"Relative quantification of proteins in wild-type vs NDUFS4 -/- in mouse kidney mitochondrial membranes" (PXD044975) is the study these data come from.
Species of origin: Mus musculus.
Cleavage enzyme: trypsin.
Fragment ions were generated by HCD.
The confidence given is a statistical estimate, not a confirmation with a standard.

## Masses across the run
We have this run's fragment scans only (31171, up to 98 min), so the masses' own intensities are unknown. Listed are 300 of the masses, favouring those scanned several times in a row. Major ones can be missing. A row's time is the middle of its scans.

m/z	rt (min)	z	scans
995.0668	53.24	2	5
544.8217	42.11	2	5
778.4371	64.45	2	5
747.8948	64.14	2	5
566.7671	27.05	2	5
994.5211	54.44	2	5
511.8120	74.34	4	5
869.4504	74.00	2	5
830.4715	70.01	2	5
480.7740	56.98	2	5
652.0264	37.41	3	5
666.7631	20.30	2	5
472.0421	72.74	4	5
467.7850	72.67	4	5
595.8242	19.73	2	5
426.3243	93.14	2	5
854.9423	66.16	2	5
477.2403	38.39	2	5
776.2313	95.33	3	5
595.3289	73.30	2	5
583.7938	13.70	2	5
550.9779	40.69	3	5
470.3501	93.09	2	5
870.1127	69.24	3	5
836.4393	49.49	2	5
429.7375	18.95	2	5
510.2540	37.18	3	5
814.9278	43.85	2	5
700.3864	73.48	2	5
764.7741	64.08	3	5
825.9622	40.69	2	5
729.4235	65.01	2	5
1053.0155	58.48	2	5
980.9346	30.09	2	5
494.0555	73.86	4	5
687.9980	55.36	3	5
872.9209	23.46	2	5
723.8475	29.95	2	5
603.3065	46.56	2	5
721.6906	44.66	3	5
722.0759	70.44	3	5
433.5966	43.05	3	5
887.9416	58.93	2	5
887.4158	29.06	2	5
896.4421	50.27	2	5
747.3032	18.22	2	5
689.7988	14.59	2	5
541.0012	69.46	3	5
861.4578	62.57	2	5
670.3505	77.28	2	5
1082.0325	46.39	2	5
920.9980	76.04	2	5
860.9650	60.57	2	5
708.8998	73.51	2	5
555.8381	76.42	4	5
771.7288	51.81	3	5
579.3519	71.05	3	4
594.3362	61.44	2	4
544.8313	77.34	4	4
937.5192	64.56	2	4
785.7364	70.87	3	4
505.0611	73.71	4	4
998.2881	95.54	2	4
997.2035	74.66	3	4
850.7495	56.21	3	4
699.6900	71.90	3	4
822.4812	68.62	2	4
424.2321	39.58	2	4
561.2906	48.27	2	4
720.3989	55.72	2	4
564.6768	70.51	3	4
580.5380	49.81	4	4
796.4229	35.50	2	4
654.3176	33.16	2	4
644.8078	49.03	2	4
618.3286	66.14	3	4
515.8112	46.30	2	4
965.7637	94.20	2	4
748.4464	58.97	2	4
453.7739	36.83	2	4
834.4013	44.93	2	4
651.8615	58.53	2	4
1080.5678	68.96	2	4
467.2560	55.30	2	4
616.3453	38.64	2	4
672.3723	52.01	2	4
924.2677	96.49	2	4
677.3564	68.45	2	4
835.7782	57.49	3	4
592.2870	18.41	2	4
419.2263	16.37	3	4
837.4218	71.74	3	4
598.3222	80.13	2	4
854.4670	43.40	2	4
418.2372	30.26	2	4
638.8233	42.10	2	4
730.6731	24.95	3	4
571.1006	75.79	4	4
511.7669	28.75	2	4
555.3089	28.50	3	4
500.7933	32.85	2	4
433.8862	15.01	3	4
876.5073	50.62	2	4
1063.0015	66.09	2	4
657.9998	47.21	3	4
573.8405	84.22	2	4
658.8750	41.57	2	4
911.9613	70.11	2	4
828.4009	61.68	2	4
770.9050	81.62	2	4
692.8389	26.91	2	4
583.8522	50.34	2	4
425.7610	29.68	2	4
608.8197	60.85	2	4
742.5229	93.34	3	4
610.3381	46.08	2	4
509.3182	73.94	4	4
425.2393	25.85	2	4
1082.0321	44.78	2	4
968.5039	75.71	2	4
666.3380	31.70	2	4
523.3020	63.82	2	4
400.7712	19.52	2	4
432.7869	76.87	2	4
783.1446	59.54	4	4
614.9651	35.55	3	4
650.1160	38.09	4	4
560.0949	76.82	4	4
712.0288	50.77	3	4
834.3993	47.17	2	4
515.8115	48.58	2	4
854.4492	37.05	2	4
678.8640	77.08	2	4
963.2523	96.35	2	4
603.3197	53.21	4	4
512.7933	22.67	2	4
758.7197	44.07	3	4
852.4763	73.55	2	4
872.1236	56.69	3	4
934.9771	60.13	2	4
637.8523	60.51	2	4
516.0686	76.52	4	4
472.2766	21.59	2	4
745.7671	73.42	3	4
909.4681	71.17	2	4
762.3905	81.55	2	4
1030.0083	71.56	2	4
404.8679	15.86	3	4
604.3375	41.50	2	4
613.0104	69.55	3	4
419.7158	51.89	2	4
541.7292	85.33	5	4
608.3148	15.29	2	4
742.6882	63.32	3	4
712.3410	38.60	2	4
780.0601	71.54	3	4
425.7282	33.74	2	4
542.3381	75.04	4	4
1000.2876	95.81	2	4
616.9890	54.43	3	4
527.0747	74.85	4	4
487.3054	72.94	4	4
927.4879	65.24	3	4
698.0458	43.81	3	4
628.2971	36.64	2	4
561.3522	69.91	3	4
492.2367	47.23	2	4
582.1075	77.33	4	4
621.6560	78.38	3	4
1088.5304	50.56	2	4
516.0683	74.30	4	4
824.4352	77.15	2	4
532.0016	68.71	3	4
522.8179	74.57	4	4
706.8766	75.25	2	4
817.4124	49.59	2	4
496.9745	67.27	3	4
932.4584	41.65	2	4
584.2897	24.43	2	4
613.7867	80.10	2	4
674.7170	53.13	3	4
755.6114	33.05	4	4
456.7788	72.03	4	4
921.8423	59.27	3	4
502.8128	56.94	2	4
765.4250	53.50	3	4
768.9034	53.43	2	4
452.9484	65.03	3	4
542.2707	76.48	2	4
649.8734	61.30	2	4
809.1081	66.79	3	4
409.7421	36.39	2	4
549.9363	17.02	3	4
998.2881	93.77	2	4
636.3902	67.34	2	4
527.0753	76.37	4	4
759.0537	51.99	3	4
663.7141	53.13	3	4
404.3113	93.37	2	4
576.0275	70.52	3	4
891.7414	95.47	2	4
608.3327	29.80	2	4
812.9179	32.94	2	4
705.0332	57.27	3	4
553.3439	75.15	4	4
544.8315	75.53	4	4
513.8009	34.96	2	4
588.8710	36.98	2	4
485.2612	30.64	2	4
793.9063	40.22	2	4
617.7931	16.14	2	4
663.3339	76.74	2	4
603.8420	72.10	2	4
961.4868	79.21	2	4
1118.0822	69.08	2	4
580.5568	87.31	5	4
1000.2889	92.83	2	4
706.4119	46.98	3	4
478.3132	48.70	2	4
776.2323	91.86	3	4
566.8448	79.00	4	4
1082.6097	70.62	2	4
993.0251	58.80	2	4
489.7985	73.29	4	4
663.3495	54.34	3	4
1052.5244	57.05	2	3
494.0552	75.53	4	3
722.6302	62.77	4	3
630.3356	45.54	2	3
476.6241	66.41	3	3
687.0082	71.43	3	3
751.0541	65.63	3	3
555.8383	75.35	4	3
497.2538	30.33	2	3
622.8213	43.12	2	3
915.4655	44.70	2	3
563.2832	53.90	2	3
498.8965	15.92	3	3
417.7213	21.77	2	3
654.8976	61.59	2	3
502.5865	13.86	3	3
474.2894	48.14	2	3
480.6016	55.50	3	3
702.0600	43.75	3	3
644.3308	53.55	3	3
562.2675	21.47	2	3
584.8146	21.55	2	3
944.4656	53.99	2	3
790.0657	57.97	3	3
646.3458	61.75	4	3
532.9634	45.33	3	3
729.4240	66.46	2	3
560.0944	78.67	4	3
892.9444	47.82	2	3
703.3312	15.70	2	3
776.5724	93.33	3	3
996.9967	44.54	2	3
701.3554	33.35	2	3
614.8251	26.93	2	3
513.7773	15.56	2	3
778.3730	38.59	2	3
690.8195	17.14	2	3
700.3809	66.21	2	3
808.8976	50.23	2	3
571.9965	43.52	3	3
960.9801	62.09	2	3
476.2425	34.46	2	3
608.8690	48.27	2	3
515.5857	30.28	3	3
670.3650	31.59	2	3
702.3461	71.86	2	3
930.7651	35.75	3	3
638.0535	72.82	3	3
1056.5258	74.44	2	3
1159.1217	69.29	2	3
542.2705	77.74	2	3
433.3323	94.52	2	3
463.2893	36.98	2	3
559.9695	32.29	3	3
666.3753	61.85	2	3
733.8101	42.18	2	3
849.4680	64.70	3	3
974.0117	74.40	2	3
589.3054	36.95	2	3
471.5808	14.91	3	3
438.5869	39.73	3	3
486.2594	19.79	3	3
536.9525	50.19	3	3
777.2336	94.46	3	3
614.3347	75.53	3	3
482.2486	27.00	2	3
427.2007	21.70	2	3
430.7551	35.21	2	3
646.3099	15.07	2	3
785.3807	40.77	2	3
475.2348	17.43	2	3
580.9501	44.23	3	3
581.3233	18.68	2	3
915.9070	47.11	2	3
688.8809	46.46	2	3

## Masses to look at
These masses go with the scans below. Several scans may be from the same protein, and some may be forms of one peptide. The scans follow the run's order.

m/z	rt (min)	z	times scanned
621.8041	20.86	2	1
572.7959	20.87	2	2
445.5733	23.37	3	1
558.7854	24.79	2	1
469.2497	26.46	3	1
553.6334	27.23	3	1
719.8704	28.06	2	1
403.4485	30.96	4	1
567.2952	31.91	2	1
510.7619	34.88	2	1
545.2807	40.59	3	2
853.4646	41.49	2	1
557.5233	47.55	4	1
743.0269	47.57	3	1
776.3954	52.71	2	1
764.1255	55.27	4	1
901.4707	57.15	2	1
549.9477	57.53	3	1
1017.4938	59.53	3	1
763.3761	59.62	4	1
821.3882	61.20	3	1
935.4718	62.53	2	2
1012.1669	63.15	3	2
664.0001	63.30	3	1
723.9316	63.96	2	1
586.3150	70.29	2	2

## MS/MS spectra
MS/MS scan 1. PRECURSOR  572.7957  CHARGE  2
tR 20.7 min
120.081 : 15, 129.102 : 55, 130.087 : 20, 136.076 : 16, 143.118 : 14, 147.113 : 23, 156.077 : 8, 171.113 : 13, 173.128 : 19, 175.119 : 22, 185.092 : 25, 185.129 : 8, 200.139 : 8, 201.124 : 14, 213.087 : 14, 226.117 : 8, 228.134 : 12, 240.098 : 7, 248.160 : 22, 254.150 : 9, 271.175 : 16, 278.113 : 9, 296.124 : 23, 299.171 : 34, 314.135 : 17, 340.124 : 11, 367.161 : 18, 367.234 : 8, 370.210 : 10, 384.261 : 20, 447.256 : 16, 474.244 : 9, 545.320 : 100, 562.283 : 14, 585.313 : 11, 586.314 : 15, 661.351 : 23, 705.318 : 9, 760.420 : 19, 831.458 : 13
Peptide: DPTAVVDAQTK (99%)
Protein: Choline dehydrogenase, mitochondrial (Chdh, Q8BJ64)
Peak annotations:
m/z 147.113: y1
m/z 248.160: y2
m/z 447.256: y4
m/z 562.283: y5
m/z 661.351: y6
m/z 760.420: y7
m/z 831.458: y8
m/z 213.087: b2
m/z 314.135: b3
m/z 129.102: y1-18
m/z 130.087: y1-17
m/z 296.124: b3-18
m/z 367.161: b4-18
m/z 185.092: a2

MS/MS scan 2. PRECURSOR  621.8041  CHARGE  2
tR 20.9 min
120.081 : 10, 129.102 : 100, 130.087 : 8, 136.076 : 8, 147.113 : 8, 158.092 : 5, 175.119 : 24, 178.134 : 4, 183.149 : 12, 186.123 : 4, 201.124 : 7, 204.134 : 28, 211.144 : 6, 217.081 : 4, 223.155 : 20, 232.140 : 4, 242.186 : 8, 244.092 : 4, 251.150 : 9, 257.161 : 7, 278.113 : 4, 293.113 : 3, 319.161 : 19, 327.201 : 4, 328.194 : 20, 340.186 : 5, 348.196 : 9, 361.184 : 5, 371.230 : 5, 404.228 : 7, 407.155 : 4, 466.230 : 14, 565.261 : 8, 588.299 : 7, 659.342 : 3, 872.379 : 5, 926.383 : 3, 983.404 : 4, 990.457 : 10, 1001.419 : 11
Peptide: IKENYEFN[+0.9840]GK (99%)
Protein: Long-chain fatty acid transport protein 2 (Slc27a2, O35488)
Peak annotations:
m/z 147.113: y1
m/z 204.134: y2
m/z 319.161: y3
m/z 466.230: y4
m/z 872.379: y7
m/z 1001.419: y8
m/z 565.261: y9(2+)
m/z 242.186: b2
m/z 371.230: b3
m/z 129.102: y1-18
m/z 130.087: y1-17
m/z 186.123: y2-18
m/z 983.404: y8-18
m/z 407.155: int. ENY
m/z 120.081: Imm-F
m/z 136.076: Imm-Y

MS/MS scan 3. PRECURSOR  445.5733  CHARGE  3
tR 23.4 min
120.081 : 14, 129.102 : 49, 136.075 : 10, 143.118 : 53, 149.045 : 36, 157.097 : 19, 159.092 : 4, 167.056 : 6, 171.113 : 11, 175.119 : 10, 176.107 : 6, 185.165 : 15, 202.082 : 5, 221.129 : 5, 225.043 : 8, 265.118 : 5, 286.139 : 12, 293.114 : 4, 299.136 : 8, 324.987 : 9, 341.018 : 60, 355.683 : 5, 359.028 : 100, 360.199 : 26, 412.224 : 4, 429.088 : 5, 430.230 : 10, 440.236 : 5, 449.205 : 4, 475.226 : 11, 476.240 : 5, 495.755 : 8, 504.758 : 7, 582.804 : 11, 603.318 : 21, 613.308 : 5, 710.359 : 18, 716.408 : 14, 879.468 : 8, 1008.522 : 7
Peptide: AVGVEYIKDGQR (99%)
Protein: Choline dehydrogenase, mitochondrial (Chdh, Q8BJ64)
Peak annotations:
m/z 175.119: y1
m/z 360.199: y3
m/z 475.226: y4
m/z 603.318: y5
m/z 716.408: y6
m/z 879.468: y7
m/z 440.236: y7(2+)
m/z 504.758: y8(2+)
m/z 582.804: y10(2+)
m/z 171.113: b2
m/z 495.755: y8-18(2+)
m/z 143.118: a2
m/z 286.139: int. GVE
m/z 449.205: int. GVEY
m/z 136.075: Imm-Y

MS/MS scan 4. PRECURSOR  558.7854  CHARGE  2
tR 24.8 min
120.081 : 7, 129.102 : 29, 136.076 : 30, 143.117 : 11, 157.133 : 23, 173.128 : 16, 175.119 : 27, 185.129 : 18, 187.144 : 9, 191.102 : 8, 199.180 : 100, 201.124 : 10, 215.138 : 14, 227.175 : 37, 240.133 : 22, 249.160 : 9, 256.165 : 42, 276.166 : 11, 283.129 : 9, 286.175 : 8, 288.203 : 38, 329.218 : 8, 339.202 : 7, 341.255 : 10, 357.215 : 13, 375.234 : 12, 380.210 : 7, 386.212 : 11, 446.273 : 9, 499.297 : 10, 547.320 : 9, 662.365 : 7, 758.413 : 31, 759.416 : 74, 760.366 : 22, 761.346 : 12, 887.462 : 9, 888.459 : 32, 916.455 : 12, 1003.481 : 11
Peptide: LSGVGNADDLR (99%)
Protein: Choline dehydrogenase, mitochondrial (Chdh, Q8BJ64)
Peak annotations:
m/z 175.119: y1
m/z 288.203: y2
m/z 760.366: y7
m/z 916.455: y9
m/z 1003.481: y10
m/z 201.124: b2
m/z 357.215: b4
m/z 240.133: b3-18
m/z 339.202: b4-18
m/z 173.128: a2
m/z 329.218: a4

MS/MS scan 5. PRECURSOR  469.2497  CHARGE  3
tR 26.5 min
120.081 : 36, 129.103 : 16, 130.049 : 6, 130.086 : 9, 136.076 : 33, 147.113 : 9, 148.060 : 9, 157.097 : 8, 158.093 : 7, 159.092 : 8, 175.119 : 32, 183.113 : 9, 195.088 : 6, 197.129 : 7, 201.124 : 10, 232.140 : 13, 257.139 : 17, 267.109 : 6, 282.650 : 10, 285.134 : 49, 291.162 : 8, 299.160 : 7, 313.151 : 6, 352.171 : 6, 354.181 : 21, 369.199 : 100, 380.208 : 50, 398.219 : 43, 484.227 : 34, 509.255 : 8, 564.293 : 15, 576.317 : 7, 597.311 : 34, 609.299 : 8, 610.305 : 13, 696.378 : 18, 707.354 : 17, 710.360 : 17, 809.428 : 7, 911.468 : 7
Peptide: HFLPSQVIDHGR (99%)
Protein: Choline dehydrogenase, mitochondrial (Chdh, Q8BJ64)
Peak annotations:
m/z 175.119: y1
m/z 232.140: y2
m/z 369.199: y3
m/z 484.227: y4
m/z 597.311: y5
m/z 299.160: y5(2+)
m/z 696.378: y6
m/z 911.468: y8
m/z 285.134: b2
m/z 398.219: b3
m/z 710.360: b6
m/z 809.428: b7
m/z 158.093: y1-17
m/z 352.171: y3-17
m/z 380.208: b3-18
m/z 564.293: b5-18
m/z 282.650: b5-18(2+)
m/z 257.139: a2
m/z 195.088: int. HG
m/z 313.151: int. PSQ
m/z 120.081: Imm-F

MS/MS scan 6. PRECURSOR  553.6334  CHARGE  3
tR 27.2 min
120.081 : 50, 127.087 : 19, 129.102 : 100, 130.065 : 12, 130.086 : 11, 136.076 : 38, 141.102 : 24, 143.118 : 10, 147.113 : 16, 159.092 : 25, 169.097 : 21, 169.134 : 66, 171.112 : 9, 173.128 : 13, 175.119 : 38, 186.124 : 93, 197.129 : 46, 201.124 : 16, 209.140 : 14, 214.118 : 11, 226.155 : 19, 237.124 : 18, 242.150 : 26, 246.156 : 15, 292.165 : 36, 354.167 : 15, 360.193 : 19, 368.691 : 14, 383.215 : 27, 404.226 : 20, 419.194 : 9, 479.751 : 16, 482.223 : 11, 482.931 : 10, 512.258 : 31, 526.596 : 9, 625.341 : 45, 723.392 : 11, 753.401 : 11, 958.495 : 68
Peptide: NVPVYKPQTLDTQR (90%)
Protein: Choline dehydrogenase, mitochondrial (Chdh, Q8BJ64)
Peak annotations:
m/z 175.119: y1
m/z 404.226: y3
m/z 958.495: y8
m/z 479.751: y8(2+)
m/z 723.392: y12(2+)
m/z 214.118: b2
m/z 186.124: a2
m/z 360.193: int. PVY
m/z 136.076: Imm-Y

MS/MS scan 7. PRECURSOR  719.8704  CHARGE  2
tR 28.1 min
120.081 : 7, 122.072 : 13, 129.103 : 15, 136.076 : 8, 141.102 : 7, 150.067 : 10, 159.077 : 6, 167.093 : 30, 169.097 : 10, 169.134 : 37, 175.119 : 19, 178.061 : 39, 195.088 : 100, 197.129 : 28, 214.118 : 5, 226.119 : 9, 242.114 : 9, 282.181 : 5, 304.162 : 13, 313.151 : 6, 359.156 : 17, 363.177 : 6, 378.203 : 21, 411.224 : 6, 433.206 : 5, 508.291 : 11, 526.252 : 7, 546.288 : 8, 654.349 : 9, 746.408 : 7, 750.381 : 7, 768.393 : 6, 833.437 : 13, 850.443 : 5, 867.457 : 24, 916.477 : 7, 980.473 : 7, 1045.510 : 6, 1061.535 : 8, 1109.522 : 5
Peptide: GHPALEDKNVPVY (45%)
Protein: Choline dehydrogenase, mitochondrial (Chdh, Q8BJ64), if the peptide is right
Peak annotations:
m/z 378.203: y3
m/z 195.088: b2
m/z 363.177: b4
m/z 1061.535: b10
m/z 167.093: a2
m/z 282.181: int. PAL
m/z 411.224: int. PALE
m/z 526.252: int. PALED
m/z 654.349: int. PALEDK
m/z 136.076: Imm-Y

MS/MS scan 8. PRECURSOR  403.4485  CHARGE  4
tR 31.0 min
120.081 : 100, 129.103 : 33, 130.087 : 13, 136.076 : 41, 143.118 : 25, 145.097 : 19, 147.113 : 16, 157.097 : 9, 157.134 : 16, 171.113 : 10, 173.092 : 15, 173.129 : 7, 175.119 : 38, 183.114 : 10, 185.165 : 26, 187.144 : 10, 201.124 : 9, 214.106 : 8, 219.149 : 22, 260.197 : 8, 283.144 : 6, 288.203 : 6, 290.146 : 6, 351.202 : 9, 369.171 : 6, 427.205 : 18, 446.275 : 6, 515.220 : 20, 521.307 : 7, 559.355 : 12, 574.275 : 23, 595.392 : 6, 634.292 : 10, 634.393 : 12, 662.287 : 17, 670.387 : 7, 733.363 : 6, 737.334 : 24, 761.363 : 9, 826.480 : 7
Peptide: IDRENFVYFHDR (90%)
Protein: Long-chain fatty acid transport protein 2 (Slc27a2, O35488)
Peak annotations:
m/z 175.119: y1
m/z 290.146: y2
m/z 427.205: y3
m/z 214.106: y3(2+)
m/z 574.275: y4
m/z 737.334: y5
m/z 369.171: y5(2+)
m/z 201.124: a2
m/z 515.220: int. DREN
m/z 120.081: Imm-F
m/z 136.076: Imm-Y

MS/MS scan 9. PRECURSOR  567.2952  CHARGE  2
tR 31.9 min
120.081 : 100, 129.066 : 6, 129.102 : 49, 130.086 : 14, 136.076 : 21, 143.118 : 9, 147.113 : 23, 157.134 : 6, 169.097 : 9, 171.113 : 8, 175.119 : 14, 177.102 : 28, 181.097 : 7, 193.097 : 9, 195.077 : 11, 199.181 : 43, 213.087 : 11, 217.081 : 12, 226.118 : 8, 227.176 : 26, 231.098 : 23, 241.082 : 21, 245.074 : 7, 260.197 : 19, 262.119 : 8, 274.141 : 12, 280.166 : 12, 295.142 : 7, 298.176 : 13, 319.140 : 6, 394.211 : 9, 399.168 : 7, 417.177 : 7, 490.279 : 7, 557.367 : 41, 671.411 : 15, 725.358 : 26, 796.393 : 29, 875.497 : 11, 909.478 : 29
Peptide: EEGFNPTVIK (99%)
Protein: Long-chain fatty acid transport protein 2 (Slc27a2, O35488)
Peak annotations:
m/z 147.113: y1
m/z 260.197: y2
m/z 557.367: y5
m/z 671.411: y6
m/z 875.497: y8
m/z 129.102: y1-18
m/z 130.086: y1-17
m/z 241.082: b2-18
m/z 231.098: a2
m/z 280.166: int. PTV-18
m/z 298.176: int. PTV
m/z 319.140: int. GFN
m/z 120.081: Imm-F

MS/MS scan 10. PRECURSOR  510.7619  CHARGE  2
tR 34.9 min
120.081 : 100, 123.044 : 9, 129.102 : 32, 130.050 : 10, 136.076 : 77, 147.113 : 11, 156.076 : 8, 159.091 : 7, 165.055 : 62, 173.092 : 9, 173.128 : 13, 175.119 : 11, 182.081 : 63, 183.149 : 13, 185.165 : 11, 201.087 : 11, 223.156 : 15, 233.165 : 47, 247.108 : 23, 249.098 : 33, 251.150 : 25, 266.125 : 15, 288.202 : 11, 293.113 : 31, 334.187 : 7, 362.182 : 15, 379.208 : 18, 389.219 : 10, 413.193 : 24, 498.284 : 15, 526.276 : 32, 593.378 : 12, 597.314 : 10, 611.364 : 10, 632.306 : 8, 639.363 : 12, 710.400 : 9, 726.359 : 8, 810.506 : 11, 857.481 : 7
Peptide: LFQHIAEY (98%)
Protein: Long-chain fatty acid transport protein 2 (Slc27a2, O35488)
Peak annotations:
m/z 182.081: y1
m/z 632.306: y5
m/z 389.219: b3
m/z 526.276: b4
m/z 639.363: b5
m/z 710.400: b6
m/z 293.113: y2-18
m/z 233.165: a2
m/z 498.284: a4
m/z 611.364: a5
m/z 173.092: int. AE-28
m/z 201.087: int. AE
m/z 223.156: int. HI-28
m/z 251.150: int. HI
m/z 266.125: int. QH
m/z 379.208: int. QHI
m/z 413.193: int. FQH
m/z 120.081: Imm-F
m/z 136.076: Imm-Y

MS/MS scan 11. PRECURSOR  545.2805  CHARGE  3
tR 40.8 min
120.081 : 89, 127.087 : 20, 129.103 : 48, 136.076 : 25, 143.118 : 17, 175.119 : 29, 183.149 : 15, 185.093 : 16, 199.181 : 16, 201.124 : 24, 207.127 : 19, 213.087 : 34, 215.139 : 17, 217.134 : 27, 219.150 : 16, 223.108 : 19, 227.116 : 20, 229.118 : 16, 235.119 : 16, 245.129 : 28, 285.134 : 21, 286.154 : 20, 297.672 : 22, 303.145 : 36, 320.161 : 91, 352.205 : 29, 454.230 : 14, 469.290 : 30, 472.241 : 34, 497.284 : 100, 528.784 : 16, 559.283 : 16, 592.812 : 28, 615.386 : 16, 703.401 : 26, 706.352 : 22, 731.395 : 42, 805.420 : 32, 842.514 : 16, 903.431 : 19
Peptide: SRPGVPHPDIQFHF (99%)
Protein: Choline dehydrogenase, mitochondrial (Chdh, Q8BJ64)
Peak annotations:
m/z 303.145: y2
m/z 903.431: y7
m/z 497.284: b5
m/z 297.672: b6(2+)
m/z 731.395: b7
m/z 472.241: b9(2+)
m/z 528.784: b10(2+)
m/z 592.812: b11(2+)
m/z 285.134: y2-18
m/z 227.116: b2-17
m/z 469.290: a5
m/z 703.401: a7
m/z 454.230: int. PDIQ
m/z 120.081: Imm-F

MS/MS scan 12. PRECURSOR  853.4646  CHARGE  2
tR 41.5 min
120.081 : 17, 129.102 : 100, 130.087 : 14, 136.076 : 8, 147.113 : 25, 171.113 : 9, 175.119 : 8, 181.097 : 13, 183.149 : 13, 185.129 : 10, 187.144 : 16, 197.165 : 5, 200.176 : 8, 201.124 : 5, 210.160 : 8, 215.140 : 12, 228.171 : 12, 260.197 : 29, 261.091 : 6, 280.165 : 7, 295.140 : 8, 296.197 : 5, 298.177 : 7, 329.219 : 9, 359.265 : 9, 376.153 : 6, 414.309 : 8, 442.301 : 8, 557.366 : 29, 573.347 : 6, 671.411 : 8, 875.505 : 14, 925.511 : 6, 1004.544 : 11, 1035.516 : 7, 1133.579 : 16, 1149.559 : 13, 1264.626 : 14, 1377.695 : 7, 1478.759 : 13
Against scan 9, this peptide measures about 572.34 Da heavier. The peaks in common include scan 9's y1, y2, y5, y6 and y8.
Peptide: KVTLMEEGFNPTVIK (99%)
Protein: Long-chain fatty acid transport protein 2 (Slc27a2, O35488)
Peak annotations:
m/z 147.113: y1
m/z 260.197: y2
m/z 359.265: y3
m/z 557.366: y5
m/z 671.411: y6
m/z 875.505: y8
m/z 1004.544: y9
m/z 1133.579: y10
m/z 1264.626: y11
m/z 1377.695: y12
m/z 1478.759: y13
m/z 228.171: b2
m/z 329.219: b3
m/z 442.301: b4
m/z 573.347: b5
m/z 1035.516: b9
m/z 1149.559: b10
m/z 129.102: y1-18
m/z 130.087: y1-17
m/z 210.160: b2-18
m/z 200.176: a2
m/z 414.309: a4
m/z 187.144: int. TL-28
m/z 201.124: int. VT
m/z 215.140: int. TL
m/z 261.091: int. ME
m/z 280.165: int. PTV-18
m/z 298.177: int. PTV
m/z 120.081: Imm-F

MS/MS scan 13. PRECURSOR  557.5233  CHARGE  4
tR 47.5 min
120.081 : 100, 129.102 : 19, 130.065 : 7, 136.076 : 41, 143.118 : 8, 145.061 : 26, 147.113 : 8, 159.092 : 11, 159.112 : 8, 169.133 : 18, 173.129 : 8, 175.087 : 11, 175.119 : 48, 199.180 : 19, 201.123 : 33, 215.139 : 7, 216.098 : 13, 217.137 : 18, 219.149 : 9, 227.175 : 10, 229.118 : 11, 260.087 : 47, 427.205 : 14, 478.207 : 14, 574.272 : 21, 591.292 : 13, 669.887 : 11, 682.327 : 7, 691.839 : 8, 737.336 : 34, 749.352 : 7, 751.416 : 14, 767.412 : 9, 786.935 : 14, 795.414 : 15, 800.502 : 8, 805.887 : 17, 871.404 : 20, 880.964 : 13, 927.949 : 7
Relative to scan 8, this peptide measures about 616.30 Da heavier. The peaks in common include scan 8's y1, y3, y4 and y5.
Peptide: SGDLLMIDRENFVYFHDR (99%)
Protein: Long-chain fatty acid transport protein 2 (Slc27a2, O35488)
Peak annotations:
m/z 175.119: y1
m/z 427.205: y3
m/z 574.272: y4
m/z 737.336: y5
m/z 691.839: y10(2+)
m/z 749.352: y11(2+)
m/z 805.887: y12(2+)
m/z 871.404: y13(2+)
m/z 927.949: y14(2+)
m/z 145.061: b2
m/z 260.087: b3
m/z 199.180: int. LL-28
m/z 201.123: int. DL-28
m/z 227.175: int. LL
m/z 229.118: int. DL
m/z 120.081: Imm-F
m/z 136.076: Imm-Y

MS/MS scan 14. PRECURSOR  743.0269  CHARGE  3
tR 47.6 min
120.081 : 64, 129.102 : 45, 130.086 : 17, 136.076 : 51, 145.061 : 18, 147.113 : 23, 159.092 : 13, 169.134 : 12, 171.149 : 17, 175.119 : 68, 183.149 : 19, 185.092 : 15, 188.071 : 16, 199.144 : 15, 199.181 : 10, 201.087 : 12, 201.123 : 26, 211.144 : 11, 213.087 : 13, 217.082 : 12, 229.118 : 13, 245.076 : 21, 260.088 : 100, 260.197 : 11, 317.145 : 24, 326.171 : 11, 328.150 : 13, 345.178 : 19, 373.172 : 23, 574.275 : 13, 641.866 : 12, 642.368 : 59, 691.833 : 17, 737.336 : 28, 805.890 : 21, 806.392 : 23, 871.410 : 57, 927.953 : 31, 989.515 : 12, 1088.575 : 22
The same neutral mass as scan 13, at another charge and at about the same time. Recurring here: that scan's b3, y1, y4, y5, y10(2+), y12(2+), y13(2+) and y14(2+).
Peptide: SGDLLMIDRENFVYFHDR (99%)
Protein: Long-chain fatty acid transport protein 2 (Slc27a2, O35488)
Peak annotations:
m/z 175.119: y1
m/z 574.275: y4
m/z 737.336: y5
m/z 691.833: y10(2+)
m/z 805.890: y12(2+)
m/z 871.410: y13(2+)
m/z 927.953: y14(2+)
m/z 145.061: b2
m/z 260.088: b3
m/z 373.172: b4
m/z 345.178: a4
m/z 201.123: int. DL-28
m/z 229.118: int. DL
m/z 120.081: Imm-F
m/z 136.076: Imm-Y
m/z 806.392: y12(2+) 13C

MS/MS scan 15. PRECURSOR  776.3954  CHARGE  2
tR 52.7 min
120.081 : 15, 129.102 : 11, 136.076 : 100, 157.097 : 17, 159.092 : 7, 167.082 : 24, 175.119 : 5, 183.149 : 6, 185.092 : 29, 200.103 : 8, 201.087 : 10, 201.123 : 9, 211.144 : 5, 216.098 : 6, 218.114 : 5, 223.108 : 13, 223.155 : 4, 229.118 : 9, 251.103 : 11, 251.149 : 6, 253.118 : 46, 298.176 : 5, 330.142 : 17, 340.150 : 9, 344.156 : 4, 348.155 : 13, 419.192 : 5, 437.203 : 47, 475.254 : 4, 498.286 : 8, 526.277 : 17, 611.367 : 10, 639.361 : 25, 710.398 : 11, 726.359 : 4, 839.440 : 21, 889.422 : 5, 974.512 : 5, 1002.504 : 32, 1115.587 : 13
Relative to scan 10, the neutral mass is about 531.27 Da heavier. The peaks in common include that scan's b4, b5 and b6.
Peptide: LFQHIAEYLPSYA (99%)
Protein: Long-chain fatty acid transport protein 2 (Slc27a2, O35488)
Peak annotations:
m/z 253.118: y2
m/z 340.150: y3
m/z 437.203: y4
m/z 526.277: b4
m/z 639.361: b5
m/z 710.398: b6
m/z 839.440: b7
m/z 1002.504: b8
m/z 1115.587: b9
m/z 419.192: y4-18
m/z 498.286: a4
m/z 611.367: a5
m/z 974.512: a8
m/z 157.097: int. PS-28
m/z 167.082: int. PS-18
m/z 183.149: int. LP-28
m/z 185.092: int. PS
m/z 201.087: int. AE
m/z 211.144: int. LP
m/z 223.108: int. SY-28
m/z 223.155: int. HI-28
m/z 251.103: int. SY
m/z 251.149: int. HI
m/z 298.176: int. LPS
m/z 330.142: int. PSY-18
m/z 348.155: int. PSY
m/z 120.081: Imm-F
m/z 136.076: Imm-Y

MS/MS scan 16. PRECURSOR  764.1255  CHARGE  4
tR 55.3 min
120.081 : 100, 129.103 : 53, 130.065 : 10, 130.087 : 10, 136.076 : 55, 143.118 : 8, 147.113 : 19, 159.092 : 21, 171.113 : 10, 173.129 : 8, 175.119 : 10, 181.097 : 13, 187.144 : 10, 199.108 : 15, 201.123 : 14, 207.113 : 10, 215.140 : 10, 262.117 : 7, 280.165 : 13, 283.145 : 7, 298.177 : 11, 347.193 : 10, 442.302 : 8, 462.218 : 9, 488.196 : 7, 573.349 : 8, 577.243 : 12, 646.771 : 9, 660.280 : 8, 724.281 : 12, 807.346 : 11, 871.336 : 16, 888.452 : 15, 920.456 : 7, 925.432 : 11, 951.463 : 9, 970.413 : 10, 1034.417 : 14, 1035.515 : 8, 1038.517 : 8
Peptide: KVTLMEEGFNPTVIKDTLYFM[+15.9949]DDAEK at M+3 (90%)
Protein: Long-chain fatty acid transport protein 2 (Slc27a2, O35488)
Peak annotations:
m/z 147.113: y1
m/z 347.193: y3
m/z 462.218: y4
m/z 577.243: y5
m/z 724.281: y6
m/z 871.336: y7
m/z 1034.417: y8
m/z 951.463: y16(2+)
m/z 442.302: b4
m/z 573.349: b5
m/z 888.452: b8
m/z 1035.515: b9
m/z 129.103: y1-18
m/z 130.087: y1-17
m/z 660.280: y6-64
m/z 807.346: y7-64
m/z 970.413: y8-64
m/z 171.113: int. PT-28
m/z 173.129: int. VT-28
m/z 181.097: int. PT-18
m/z 187.144: int. TL-28
m/z 199.108: int. PT
m/z 201.123: int. VT
m/z 215.140: int. TL
m/z 262.117: int. FN
m/z 280.165: int. PTV-18
m/z 298.177: int. PTV
m/z 120.081: Imm-F
m/z 136.076: Imm-Y

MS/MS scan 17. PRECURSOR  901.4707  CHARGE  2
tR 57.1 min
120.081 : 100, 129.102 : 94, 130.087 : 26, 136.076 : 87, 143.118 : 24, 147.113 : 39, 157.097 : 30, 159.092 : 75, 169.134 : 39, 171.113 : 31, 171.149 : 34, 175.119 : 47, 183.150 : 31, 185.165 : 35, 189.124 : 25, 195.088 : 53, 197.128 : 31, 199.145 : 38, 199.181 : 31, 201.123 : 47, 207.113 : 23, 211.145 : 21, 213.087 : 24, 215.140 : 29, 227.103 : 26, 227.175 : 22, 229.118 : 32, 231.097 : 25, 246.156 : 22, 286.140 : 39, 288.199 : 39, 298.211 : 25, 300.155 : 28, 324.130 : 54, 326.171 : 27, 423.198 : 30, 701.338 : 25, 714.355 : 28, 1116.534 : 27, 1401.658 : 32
Peptide: WKGENVATTEVADIVGL (85%)
Protein: Long-chain fatty acid transport protein 2 (Slc27a2, O35488)
Peak annotations:
m/z 189.124: y2
m/z 714.355: b6
m/z 1116.534: b10
m/z 1401.658: b13
m/z 701.338: b13(2+)
m/z 171.113: y2-18
m/z 159.092: Imm-W

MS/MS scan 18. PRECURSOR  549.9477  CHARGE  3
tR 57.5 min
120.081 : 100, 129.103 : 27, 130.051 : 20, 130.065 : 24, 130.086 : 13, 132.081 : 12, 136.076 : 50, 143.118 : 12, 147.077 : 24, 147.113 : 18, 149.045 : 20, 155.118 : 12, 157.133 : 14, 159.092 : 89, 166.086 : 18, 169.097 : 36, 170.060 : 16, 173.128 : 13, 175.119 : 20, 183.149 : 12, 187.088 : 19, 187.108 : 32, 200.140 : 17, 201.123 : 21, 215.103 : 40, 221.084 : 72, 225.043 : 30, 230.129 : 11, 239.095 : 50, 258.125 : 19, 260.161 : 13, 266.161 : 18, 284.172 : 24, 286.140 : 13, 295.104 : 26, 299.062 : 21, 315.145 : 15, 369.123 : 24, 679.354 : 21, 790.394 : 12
Peptide: VDAWQQLQTFFHK (85%)
Protein: Acyl-coenzyme A thioesterase 2, mitochondrial (Acot2, Q9QYR9)
Peak annotations:
m/z 147.113: y1
m/z 284.172: y2
m/z 679.354: y5
m/z 215.103: b2
m/z 286.140: b3
m/z 129.103: y1-18
m/z 130.086: y1-17
m/z 266.161: y2-18
m/z 790.394: y6-17
m/z 187.108: a2
m/z 120.081: Imm-F
m/z 159.092: Imm-W

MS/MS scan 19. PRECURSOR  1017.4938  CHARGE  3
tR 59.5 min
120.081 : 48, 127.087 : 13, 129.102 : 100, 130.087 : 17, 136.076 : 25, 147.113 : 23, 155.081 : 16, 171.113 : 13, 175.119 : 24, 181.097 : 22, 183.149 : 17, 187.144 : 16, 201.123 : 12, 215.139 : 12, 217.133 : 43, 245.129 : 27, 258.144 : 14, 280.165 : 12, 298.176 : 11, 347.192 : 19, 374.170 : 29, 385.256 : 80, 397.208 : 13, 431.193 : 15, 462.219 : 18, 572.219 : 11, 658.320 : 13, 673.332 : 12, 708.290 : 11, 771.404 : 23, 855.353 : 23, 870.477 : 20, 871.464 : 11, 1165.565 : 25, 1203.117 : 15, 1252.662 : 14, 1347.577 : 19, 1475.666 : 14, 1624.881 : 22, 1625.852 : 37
Peptide: KVTLM[+15.9949]EEGFNPTVIKDTLYFMDDAEK (90%)
Protein: Long-chain fatty acid transport protein 2 (Slc27a2, O35488)
Peak annotations:
m/z 147.113: y1
m/z 347.192: y3
m/z 462.219: y4
m/z 708.290: y6
m/z 855.353: y7
m/z 1347.577: y11
m/z 1475.666: y12
m/z 1165.565: b10
m/z 129.102: y1-18
m/z 130.087: y1-17
m/z 258.144: y2-18
m/z 673.332: b12-18(2+)
m/z 280.165: int. PTV-18
m/z 298.176: int. PTV
m/z 120.081: Imm-F
m/z 136.076: Imm-Y

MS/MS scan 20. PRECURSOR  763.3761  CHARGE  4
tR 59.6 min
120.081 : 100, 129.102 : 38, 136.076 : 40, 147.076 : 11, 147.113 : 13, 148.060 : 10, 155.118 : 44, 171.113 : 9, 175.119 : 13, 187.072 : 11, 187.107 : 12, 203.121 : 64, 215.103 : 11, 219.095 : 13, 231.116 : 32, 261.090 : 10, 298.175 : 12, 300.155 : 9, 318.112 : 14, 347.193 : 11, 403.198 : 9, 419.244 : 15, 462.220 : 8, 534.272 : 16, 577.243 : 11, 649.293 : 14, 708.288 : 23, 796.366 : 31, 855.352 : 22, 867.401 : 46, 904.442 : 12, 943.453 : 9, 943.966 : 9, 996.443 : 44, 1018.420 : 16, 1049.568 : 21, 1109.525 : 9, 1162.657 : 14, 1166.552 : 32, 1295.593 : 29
Same neutral mass as scan 19, at another charge and at about the same time. Recurring here: scan 19's y1, y3, y4, y6 and y7.
Peptide: KVTLM[+15.9949]EEGFNPTVIKDTLYFMDDAEK (90%)
Protein: Long-chain fatty acid transport protein 2 (Slc27a2, O35488)
Peak annotations:
m/z 147.113: y1
m/z 347.193: y3
m/z 462.220: y4
m/z 577.243: y5
m/z 708.288: y6
m/z 855.352: y7
m/z 1018.420: y8
m/z 904.442: b8
m/z 129.102: y1-18
m/z 298.175: int. PTV
m/z 120.081: Imm-F
m/z 136.076: Imm-Y

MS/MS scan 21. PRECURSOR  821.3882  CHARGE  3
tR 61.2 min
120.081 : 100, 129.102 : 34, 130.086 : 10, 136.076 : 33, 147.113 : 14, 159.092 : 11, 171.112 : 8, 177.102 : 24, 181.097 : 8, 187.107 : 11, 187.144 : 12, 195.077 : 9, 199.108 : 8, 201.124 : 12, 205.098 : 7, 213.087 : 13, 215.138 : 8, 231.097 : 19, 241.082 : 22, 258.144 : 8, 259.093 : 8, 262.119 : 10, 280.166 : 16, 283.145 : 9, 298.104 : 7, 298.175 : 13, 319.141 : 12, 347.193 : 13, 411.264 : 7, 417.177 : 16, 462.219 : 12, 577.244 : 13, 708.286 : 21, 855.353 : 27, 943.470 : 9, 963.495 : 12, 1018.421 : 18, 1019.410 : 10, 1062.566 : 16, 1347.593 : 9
Compared with scan 19, this peptide measures about 588.32 Da lighter. Recurring here: that scan's y1, y3, y4, y6, y7 and y11.
Peptide: EEGFNPTVIKDTLYFMDDAEK (90%)
Protein: Long-chain fatty acid transport protein 2 (Slc27a2, O35488)
Peak annotations:
m/z 147.113: y1
m/z 347.193: y3
m/z 462.219: y4
m/z 577.244: y5
m/z 708.286: y6
m/z 855.353: y7
m/z 1018.421: y8
m/z 1347.593: y11
m/z 259.093: b2
m/z 129.102: y1-18
m/z 130.086: y1-17
m/z 258.144: y2-18
m/z 241.082: b2-18
m/z 298.104: b3-18
m/z 231.097: a2
m/z 171.112: int. PT-28
m/z 177.102: int. GF-28
m/z 181.097: int. PT-18
m/z 187.144: int. TL-28
m/z 199.108: int. PT
m/z 201.124: int. TV
m/z 205.098: int. GF
m/z 215.138: int. TL
m/z 262.119: int. FN
m/z 280.166: int. PTV-18
m/z 298.175: int. PTV
m/z 319.141: int. GFN
m/z 120.081: Imm-F
m/z 136.076: Imm-Y

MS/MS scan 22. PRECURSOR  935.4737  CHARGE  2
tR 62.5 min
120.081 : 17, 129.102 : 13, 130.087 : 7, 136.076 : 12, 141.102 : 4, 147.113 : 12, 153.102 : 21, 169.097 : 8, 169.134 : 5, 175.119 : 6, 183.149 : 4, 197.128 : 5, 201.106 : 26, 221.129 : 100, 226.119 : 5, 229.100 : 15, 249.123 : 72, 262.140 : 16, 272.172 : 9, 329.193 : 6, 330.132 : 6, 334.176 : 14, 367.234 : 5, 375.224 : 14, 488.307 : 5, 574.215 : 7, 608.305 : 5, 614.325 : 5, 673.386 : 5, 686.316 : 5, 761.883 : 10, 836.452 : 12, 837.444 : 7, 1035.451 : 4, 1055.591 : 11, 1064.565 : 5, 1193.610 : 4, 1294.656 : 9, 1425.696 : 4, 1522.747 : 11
Peptide: TFVPMTEN[+0.9840]IYNAIIDK (85%)
Protein: Long-chain fatty acid transport protein 2 (Slc27a2, O35488)
Peak annotations:
m/z 147.113: y1
m/z 262.140: y2
m/z 375.224: y3
m/z 488.307: y4
m/z 673.386: y6
m/z 836.452: y7
m/z 1064.565: y9
m/z 1193.610: y10
m/z 1294.656: y11
m/z 1425.696: y12
m/z 1522.747: y13
m/z 761.883: y13(2+)
m/z 249.123: b2
m/z 129.102: y1-18
m/z 130.087: y1-17
m/z 221.129: a2
m/z 169.134: int. VP-28
m/z 197.128: int. VP
m/z 201.106: int. PM-28
m/z 229.100: int. PM
m/z 574.215: int. PMTEN[+0.9840]
m/z 120.081: Imm-F
m/z 136.076: Imm-Y

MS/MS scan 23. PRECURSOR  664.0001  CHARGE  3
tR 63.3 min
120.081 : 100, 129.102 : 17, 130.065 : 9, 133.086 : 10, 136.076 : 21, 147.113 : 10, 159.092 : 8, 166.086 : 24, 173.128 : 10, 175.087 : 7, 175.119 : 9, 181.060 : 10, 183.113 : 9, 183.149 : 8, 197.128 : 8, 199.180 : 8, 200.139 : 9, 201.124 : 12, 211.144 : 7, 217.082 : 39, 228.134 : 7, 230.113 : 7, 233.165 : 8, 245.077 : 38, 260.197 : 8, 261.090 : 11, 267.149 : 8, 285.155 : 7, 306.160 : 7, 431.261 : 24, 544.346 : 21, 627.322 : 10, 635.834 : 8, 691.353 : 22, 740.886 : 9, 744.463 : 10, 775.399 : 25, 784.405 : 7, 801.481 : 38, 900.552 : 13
Peptide: DEMEENLTQVGSILGNLK (90%)
Protein: Synaptosomal-associated protein 23 (Snap23, O09044)
Peak annotations:
m/z 147.113: y1
m/z 260.197: y2
m/z 431.261: y4
m/z 544.346: y5
m/z 744.463: y7
m/z 801.481: y8
m/z 900.552: y9
m/z 245.077: b2
m/z 129.102: y1-18
m/z 217.082: a2
m/z 285.155: int. QVG

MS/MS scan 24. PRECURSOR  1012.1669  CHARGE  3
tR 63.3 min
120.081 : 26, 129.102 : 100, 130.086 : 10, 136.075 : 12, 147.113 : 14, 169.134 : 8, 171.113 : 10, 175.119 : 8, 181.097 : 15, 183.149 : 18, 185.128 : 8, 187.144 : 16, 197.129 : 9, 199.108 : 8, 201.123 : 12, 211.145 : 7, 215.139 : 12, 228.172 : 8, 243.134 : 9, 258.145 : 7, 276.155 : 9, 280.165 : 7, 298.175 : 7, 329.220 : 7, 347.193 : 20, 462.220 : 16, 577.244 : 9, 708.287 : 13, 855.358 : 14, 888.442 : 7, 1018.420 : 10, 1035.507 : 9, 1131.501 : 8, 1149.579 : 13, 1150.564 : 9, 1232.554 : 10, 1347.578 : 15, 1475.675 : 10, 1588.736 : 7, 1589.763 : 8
Compared with scan 19, this peptide measures about 15.98 Da lighter. The peaks in common include that scan's y1, y3, y4, y6, y7, y11 and y12.
Peptide: KVTLMEEGFNPTVIKDTLYFMDDAEK (99%)
Protein: Long-chain fatty acid transport protein 2 (Slc27a2, O35488)
Peak annotations:
m/z 147.113: y1
m/z 276.155: y2
m/z 347.193: y3
m/z 462.220: y4
m/z 577.244: y5
m/z 708.287: y6
m/z 855.358: y7
m/z 1018.420: y8
m/z 1131.501: y9
m/z 1232.554: y10
m/z 1347.578: y11
m/z 1475.675: y12
m/z 1588.736: y13
m/z 228.172: b2
m/z 329.220: b3
m/z 888.442: b8
m/z 1035.507: b9
m/z 129.102: y1-18
m/z 130.086: y1-17
m/z 258.145: y2-18
m/z 211.145: b2-17
m/z 171.113: int. PT-28
m/z 181.097: int. PT-18
m/z 187.144: int. TL-28
m/z 197.129: int. TL-18
m/z 199.108: int. PT
m/z 201.123: int. VT
m/z 215.139: int. TL
m/z 280.165: int. PTV-18
m/z 298.175: int. PTV
m/z 120.081: Imm-F
m/z 136.075: Imm-Y

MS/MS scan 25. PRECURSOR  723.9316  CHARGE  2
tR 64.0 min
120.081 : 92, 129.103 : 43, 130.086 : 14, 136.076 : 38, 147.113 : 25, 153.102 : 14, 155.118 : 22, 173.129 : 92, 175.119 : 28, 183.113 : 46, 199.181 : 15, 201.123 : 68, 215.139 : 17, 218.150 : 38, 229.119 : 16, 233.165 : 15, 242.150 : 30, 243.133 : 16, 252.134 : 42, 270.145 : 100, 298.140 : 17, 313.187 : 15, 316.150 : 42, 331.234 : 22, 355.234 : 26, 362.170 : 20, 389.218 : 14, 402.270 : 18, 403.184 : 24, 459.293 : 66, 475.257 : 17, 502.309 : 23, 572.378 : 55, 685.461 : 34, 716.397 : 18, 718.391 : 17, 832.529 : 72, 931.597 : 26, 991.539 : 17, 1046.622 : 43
Peptide: LSSLDVFIIGAIAK (99%)
Protein: Peroxisomal membrane protein PMP34 (Slc25a17, O70579)
Peak annotations:
m/z 147.113: y1
m/z 218.150: y2
m/z 331.234: y3
m/z 402.270: y4
m/z 459.293: y5
m/z 572.378: y6
m/z 685.461: y7
m/z 832.529: y8
m/z 931.597: y9
m/z 1046.622: y10
m/z 201.123: b2
m/z 129.103: y1-18
m/z 130.086: y1-17
m/z 183.113: b2-18
m/z 270.145: b3-18
m/z 173.129: a2
m/z 229.119: int. LD
m/z 242.150: int. IGA
m/z 298.140: int. SLD-18
m/z 313.187: int. GAIA
m/z 316.150: int. SLD
m/z 355.234: int. IIGA
m/z 362.170: int. DVF
m/z 403.184: int. SSLD
m/z 475.257: int. LDVF
m/z 120.081: Imm-F

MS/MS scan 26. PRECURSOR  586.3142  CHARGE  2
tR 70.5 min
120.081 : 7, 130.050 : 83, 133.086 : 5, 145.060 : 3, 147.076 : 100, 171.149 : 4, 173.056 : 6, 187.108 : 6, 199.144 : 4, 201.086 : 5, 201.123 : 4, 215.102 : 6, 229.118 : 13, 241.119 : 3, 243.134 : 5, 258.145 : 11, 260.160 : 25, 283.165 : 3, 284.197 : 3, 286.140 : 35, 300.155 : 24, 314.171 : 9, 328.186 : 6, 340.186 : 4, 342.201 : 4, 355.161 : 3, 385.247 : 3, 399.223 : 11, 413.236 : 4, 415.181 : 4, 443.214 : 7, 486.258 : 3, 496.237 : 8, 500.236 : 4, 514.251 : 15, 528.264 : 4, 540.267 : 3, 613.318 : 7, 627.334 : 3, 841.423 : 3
Peptide: DGLLDVVEALQ (99%)
Protein: Acyl-coenzyme A thioesterase 2, mitochondrial (Acot2, Q9QYR9)
Peak annotations:
m/z 147.076: y1
m/z 260.160: y2
m/z 173.056: b2
m/z 286.140: b3
m/z 399.223: b4
m/z 514.251: b5
m/z 613.318: b6
m/z 841.423: b8
m/z 130.050: y1-17
m/z 243.134: y2-17
m/z 314.171: y3-17
m/z 443.214: y4-17
m/z 496.237: b5-18
m/z 145.060: a2
m/z 258.145: a3
m/z 486.258: a5
m/z 171.149: int. VV-28
m/z 187.108: int. DV-28
m/z 199.144: int. VV
m/z 201.086: int. EA
m/z 201.123: int. LD-28
m/z 215.102: int. DV
m/z 229.118: int. LD
m/z 284.197: int. GLL
m/z 300.155: int. VEA
m/z 328.186: int. LDV
m/z 342.201: int. LLD
m/z 413.236: int. VEAL

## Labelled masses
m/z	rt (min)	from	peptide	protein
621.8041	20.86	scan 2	IKENYEFN[+0.9840]GK	Slc27a2
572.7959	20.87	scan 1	DPTAVVDAQTK	Chdh
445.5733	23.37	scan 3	AVGVEYIKDGQR	Chdh
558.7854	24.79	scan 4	LSGVGNADDLR	Chdh
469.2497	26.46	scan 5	HFLPSQVIDHGR	Chdh
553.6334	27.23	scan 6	NVPVYKPQTLDTQR	Chdh
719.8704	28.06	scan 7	GHPALEDKNVPVY (only a guess)	Chdh, if the peptide is right
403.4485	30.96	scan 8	IDRENFVYFHDR	Slc27a2
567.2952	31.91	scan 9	EEGFNPTVIK	Slc27a2
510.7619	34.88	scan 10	LFQHIAEY	Slc27a2
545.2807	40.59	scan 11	SRPGVPHPDIQFHF	Chdh
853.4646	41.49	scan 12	KVTLMEEGFNPTVIK	Slc27a2
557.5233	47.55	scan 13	SGDLLMIDRENFVYFHDR	Slc27a2
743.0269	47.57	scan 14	SGDLLMIDRENFVYFHDR	Slc27a2
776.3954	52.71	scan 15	LFQHIAEYLPSYA	Slc27a2
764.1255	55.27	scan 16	KVTLMEEGFNPTVIKDTLYFM[+15.9949]DDAEK at M+3	Slc27a2
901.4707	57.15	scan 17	WKGENVATTEVADIVGL	Slc27a2
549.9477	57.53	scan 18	VDAWQQLQTFFHK	Acot2
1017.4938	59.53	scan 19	KVTLM[+15.9949]EEGFNPTVIKDTLYFMDDAEK	Slc27a2
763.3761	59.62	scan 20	KVTLM[+15.9949]EEGFNPTVIKDTLYFMDDAEK	Slc27a2
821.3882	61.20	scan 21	EEGFNPTVIKDTLYFMDDAEK	Slc27a2
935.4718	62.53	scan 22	TFVPMTEN[+0.9840]IYNAIIDK	Slc27a2
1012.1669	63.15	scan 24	KVTLMEEGFNPTVIKDTLYFMDDAEK	Slc27a2
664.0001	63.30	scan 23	DEMEENLTQVGSILGNLK	Snap23
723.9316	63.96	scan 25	LSSLDVFIIGAIAK	Slc25a17
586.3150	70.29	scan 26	DGLLDVVEALQ	Acot2

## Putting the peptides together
- Scans 1, 3, 4, 5, 6 and 11: 6 peptides of Choline dehydrogenase, mitochondrial (Chdh, Q8BJ64). These scans cover residues 274-285, 309-319, 391-414, 525-535 and 583-596 of its 596 residues. Scan 7 may belong here too.
- Scans 2, 8, 9, 10, 12, 13, 14, 15, 16, 17, 19, 20, 21, 22 and 24: 11 peptides of Long-chain fatty acid transport protein 2 (Slc27a2, O35488). These scans cover residues 463-480, 487-503, 531-540, 542-554 and 575-616 of its 620 residues.
- Scans 18 and 26: 2 peptides of Acyl-coenzyme A thioesterase 2, mitochondrial (Acot2, Q9QYR9). These scans cover residues 328-338 and 435-447 of its 453 residues.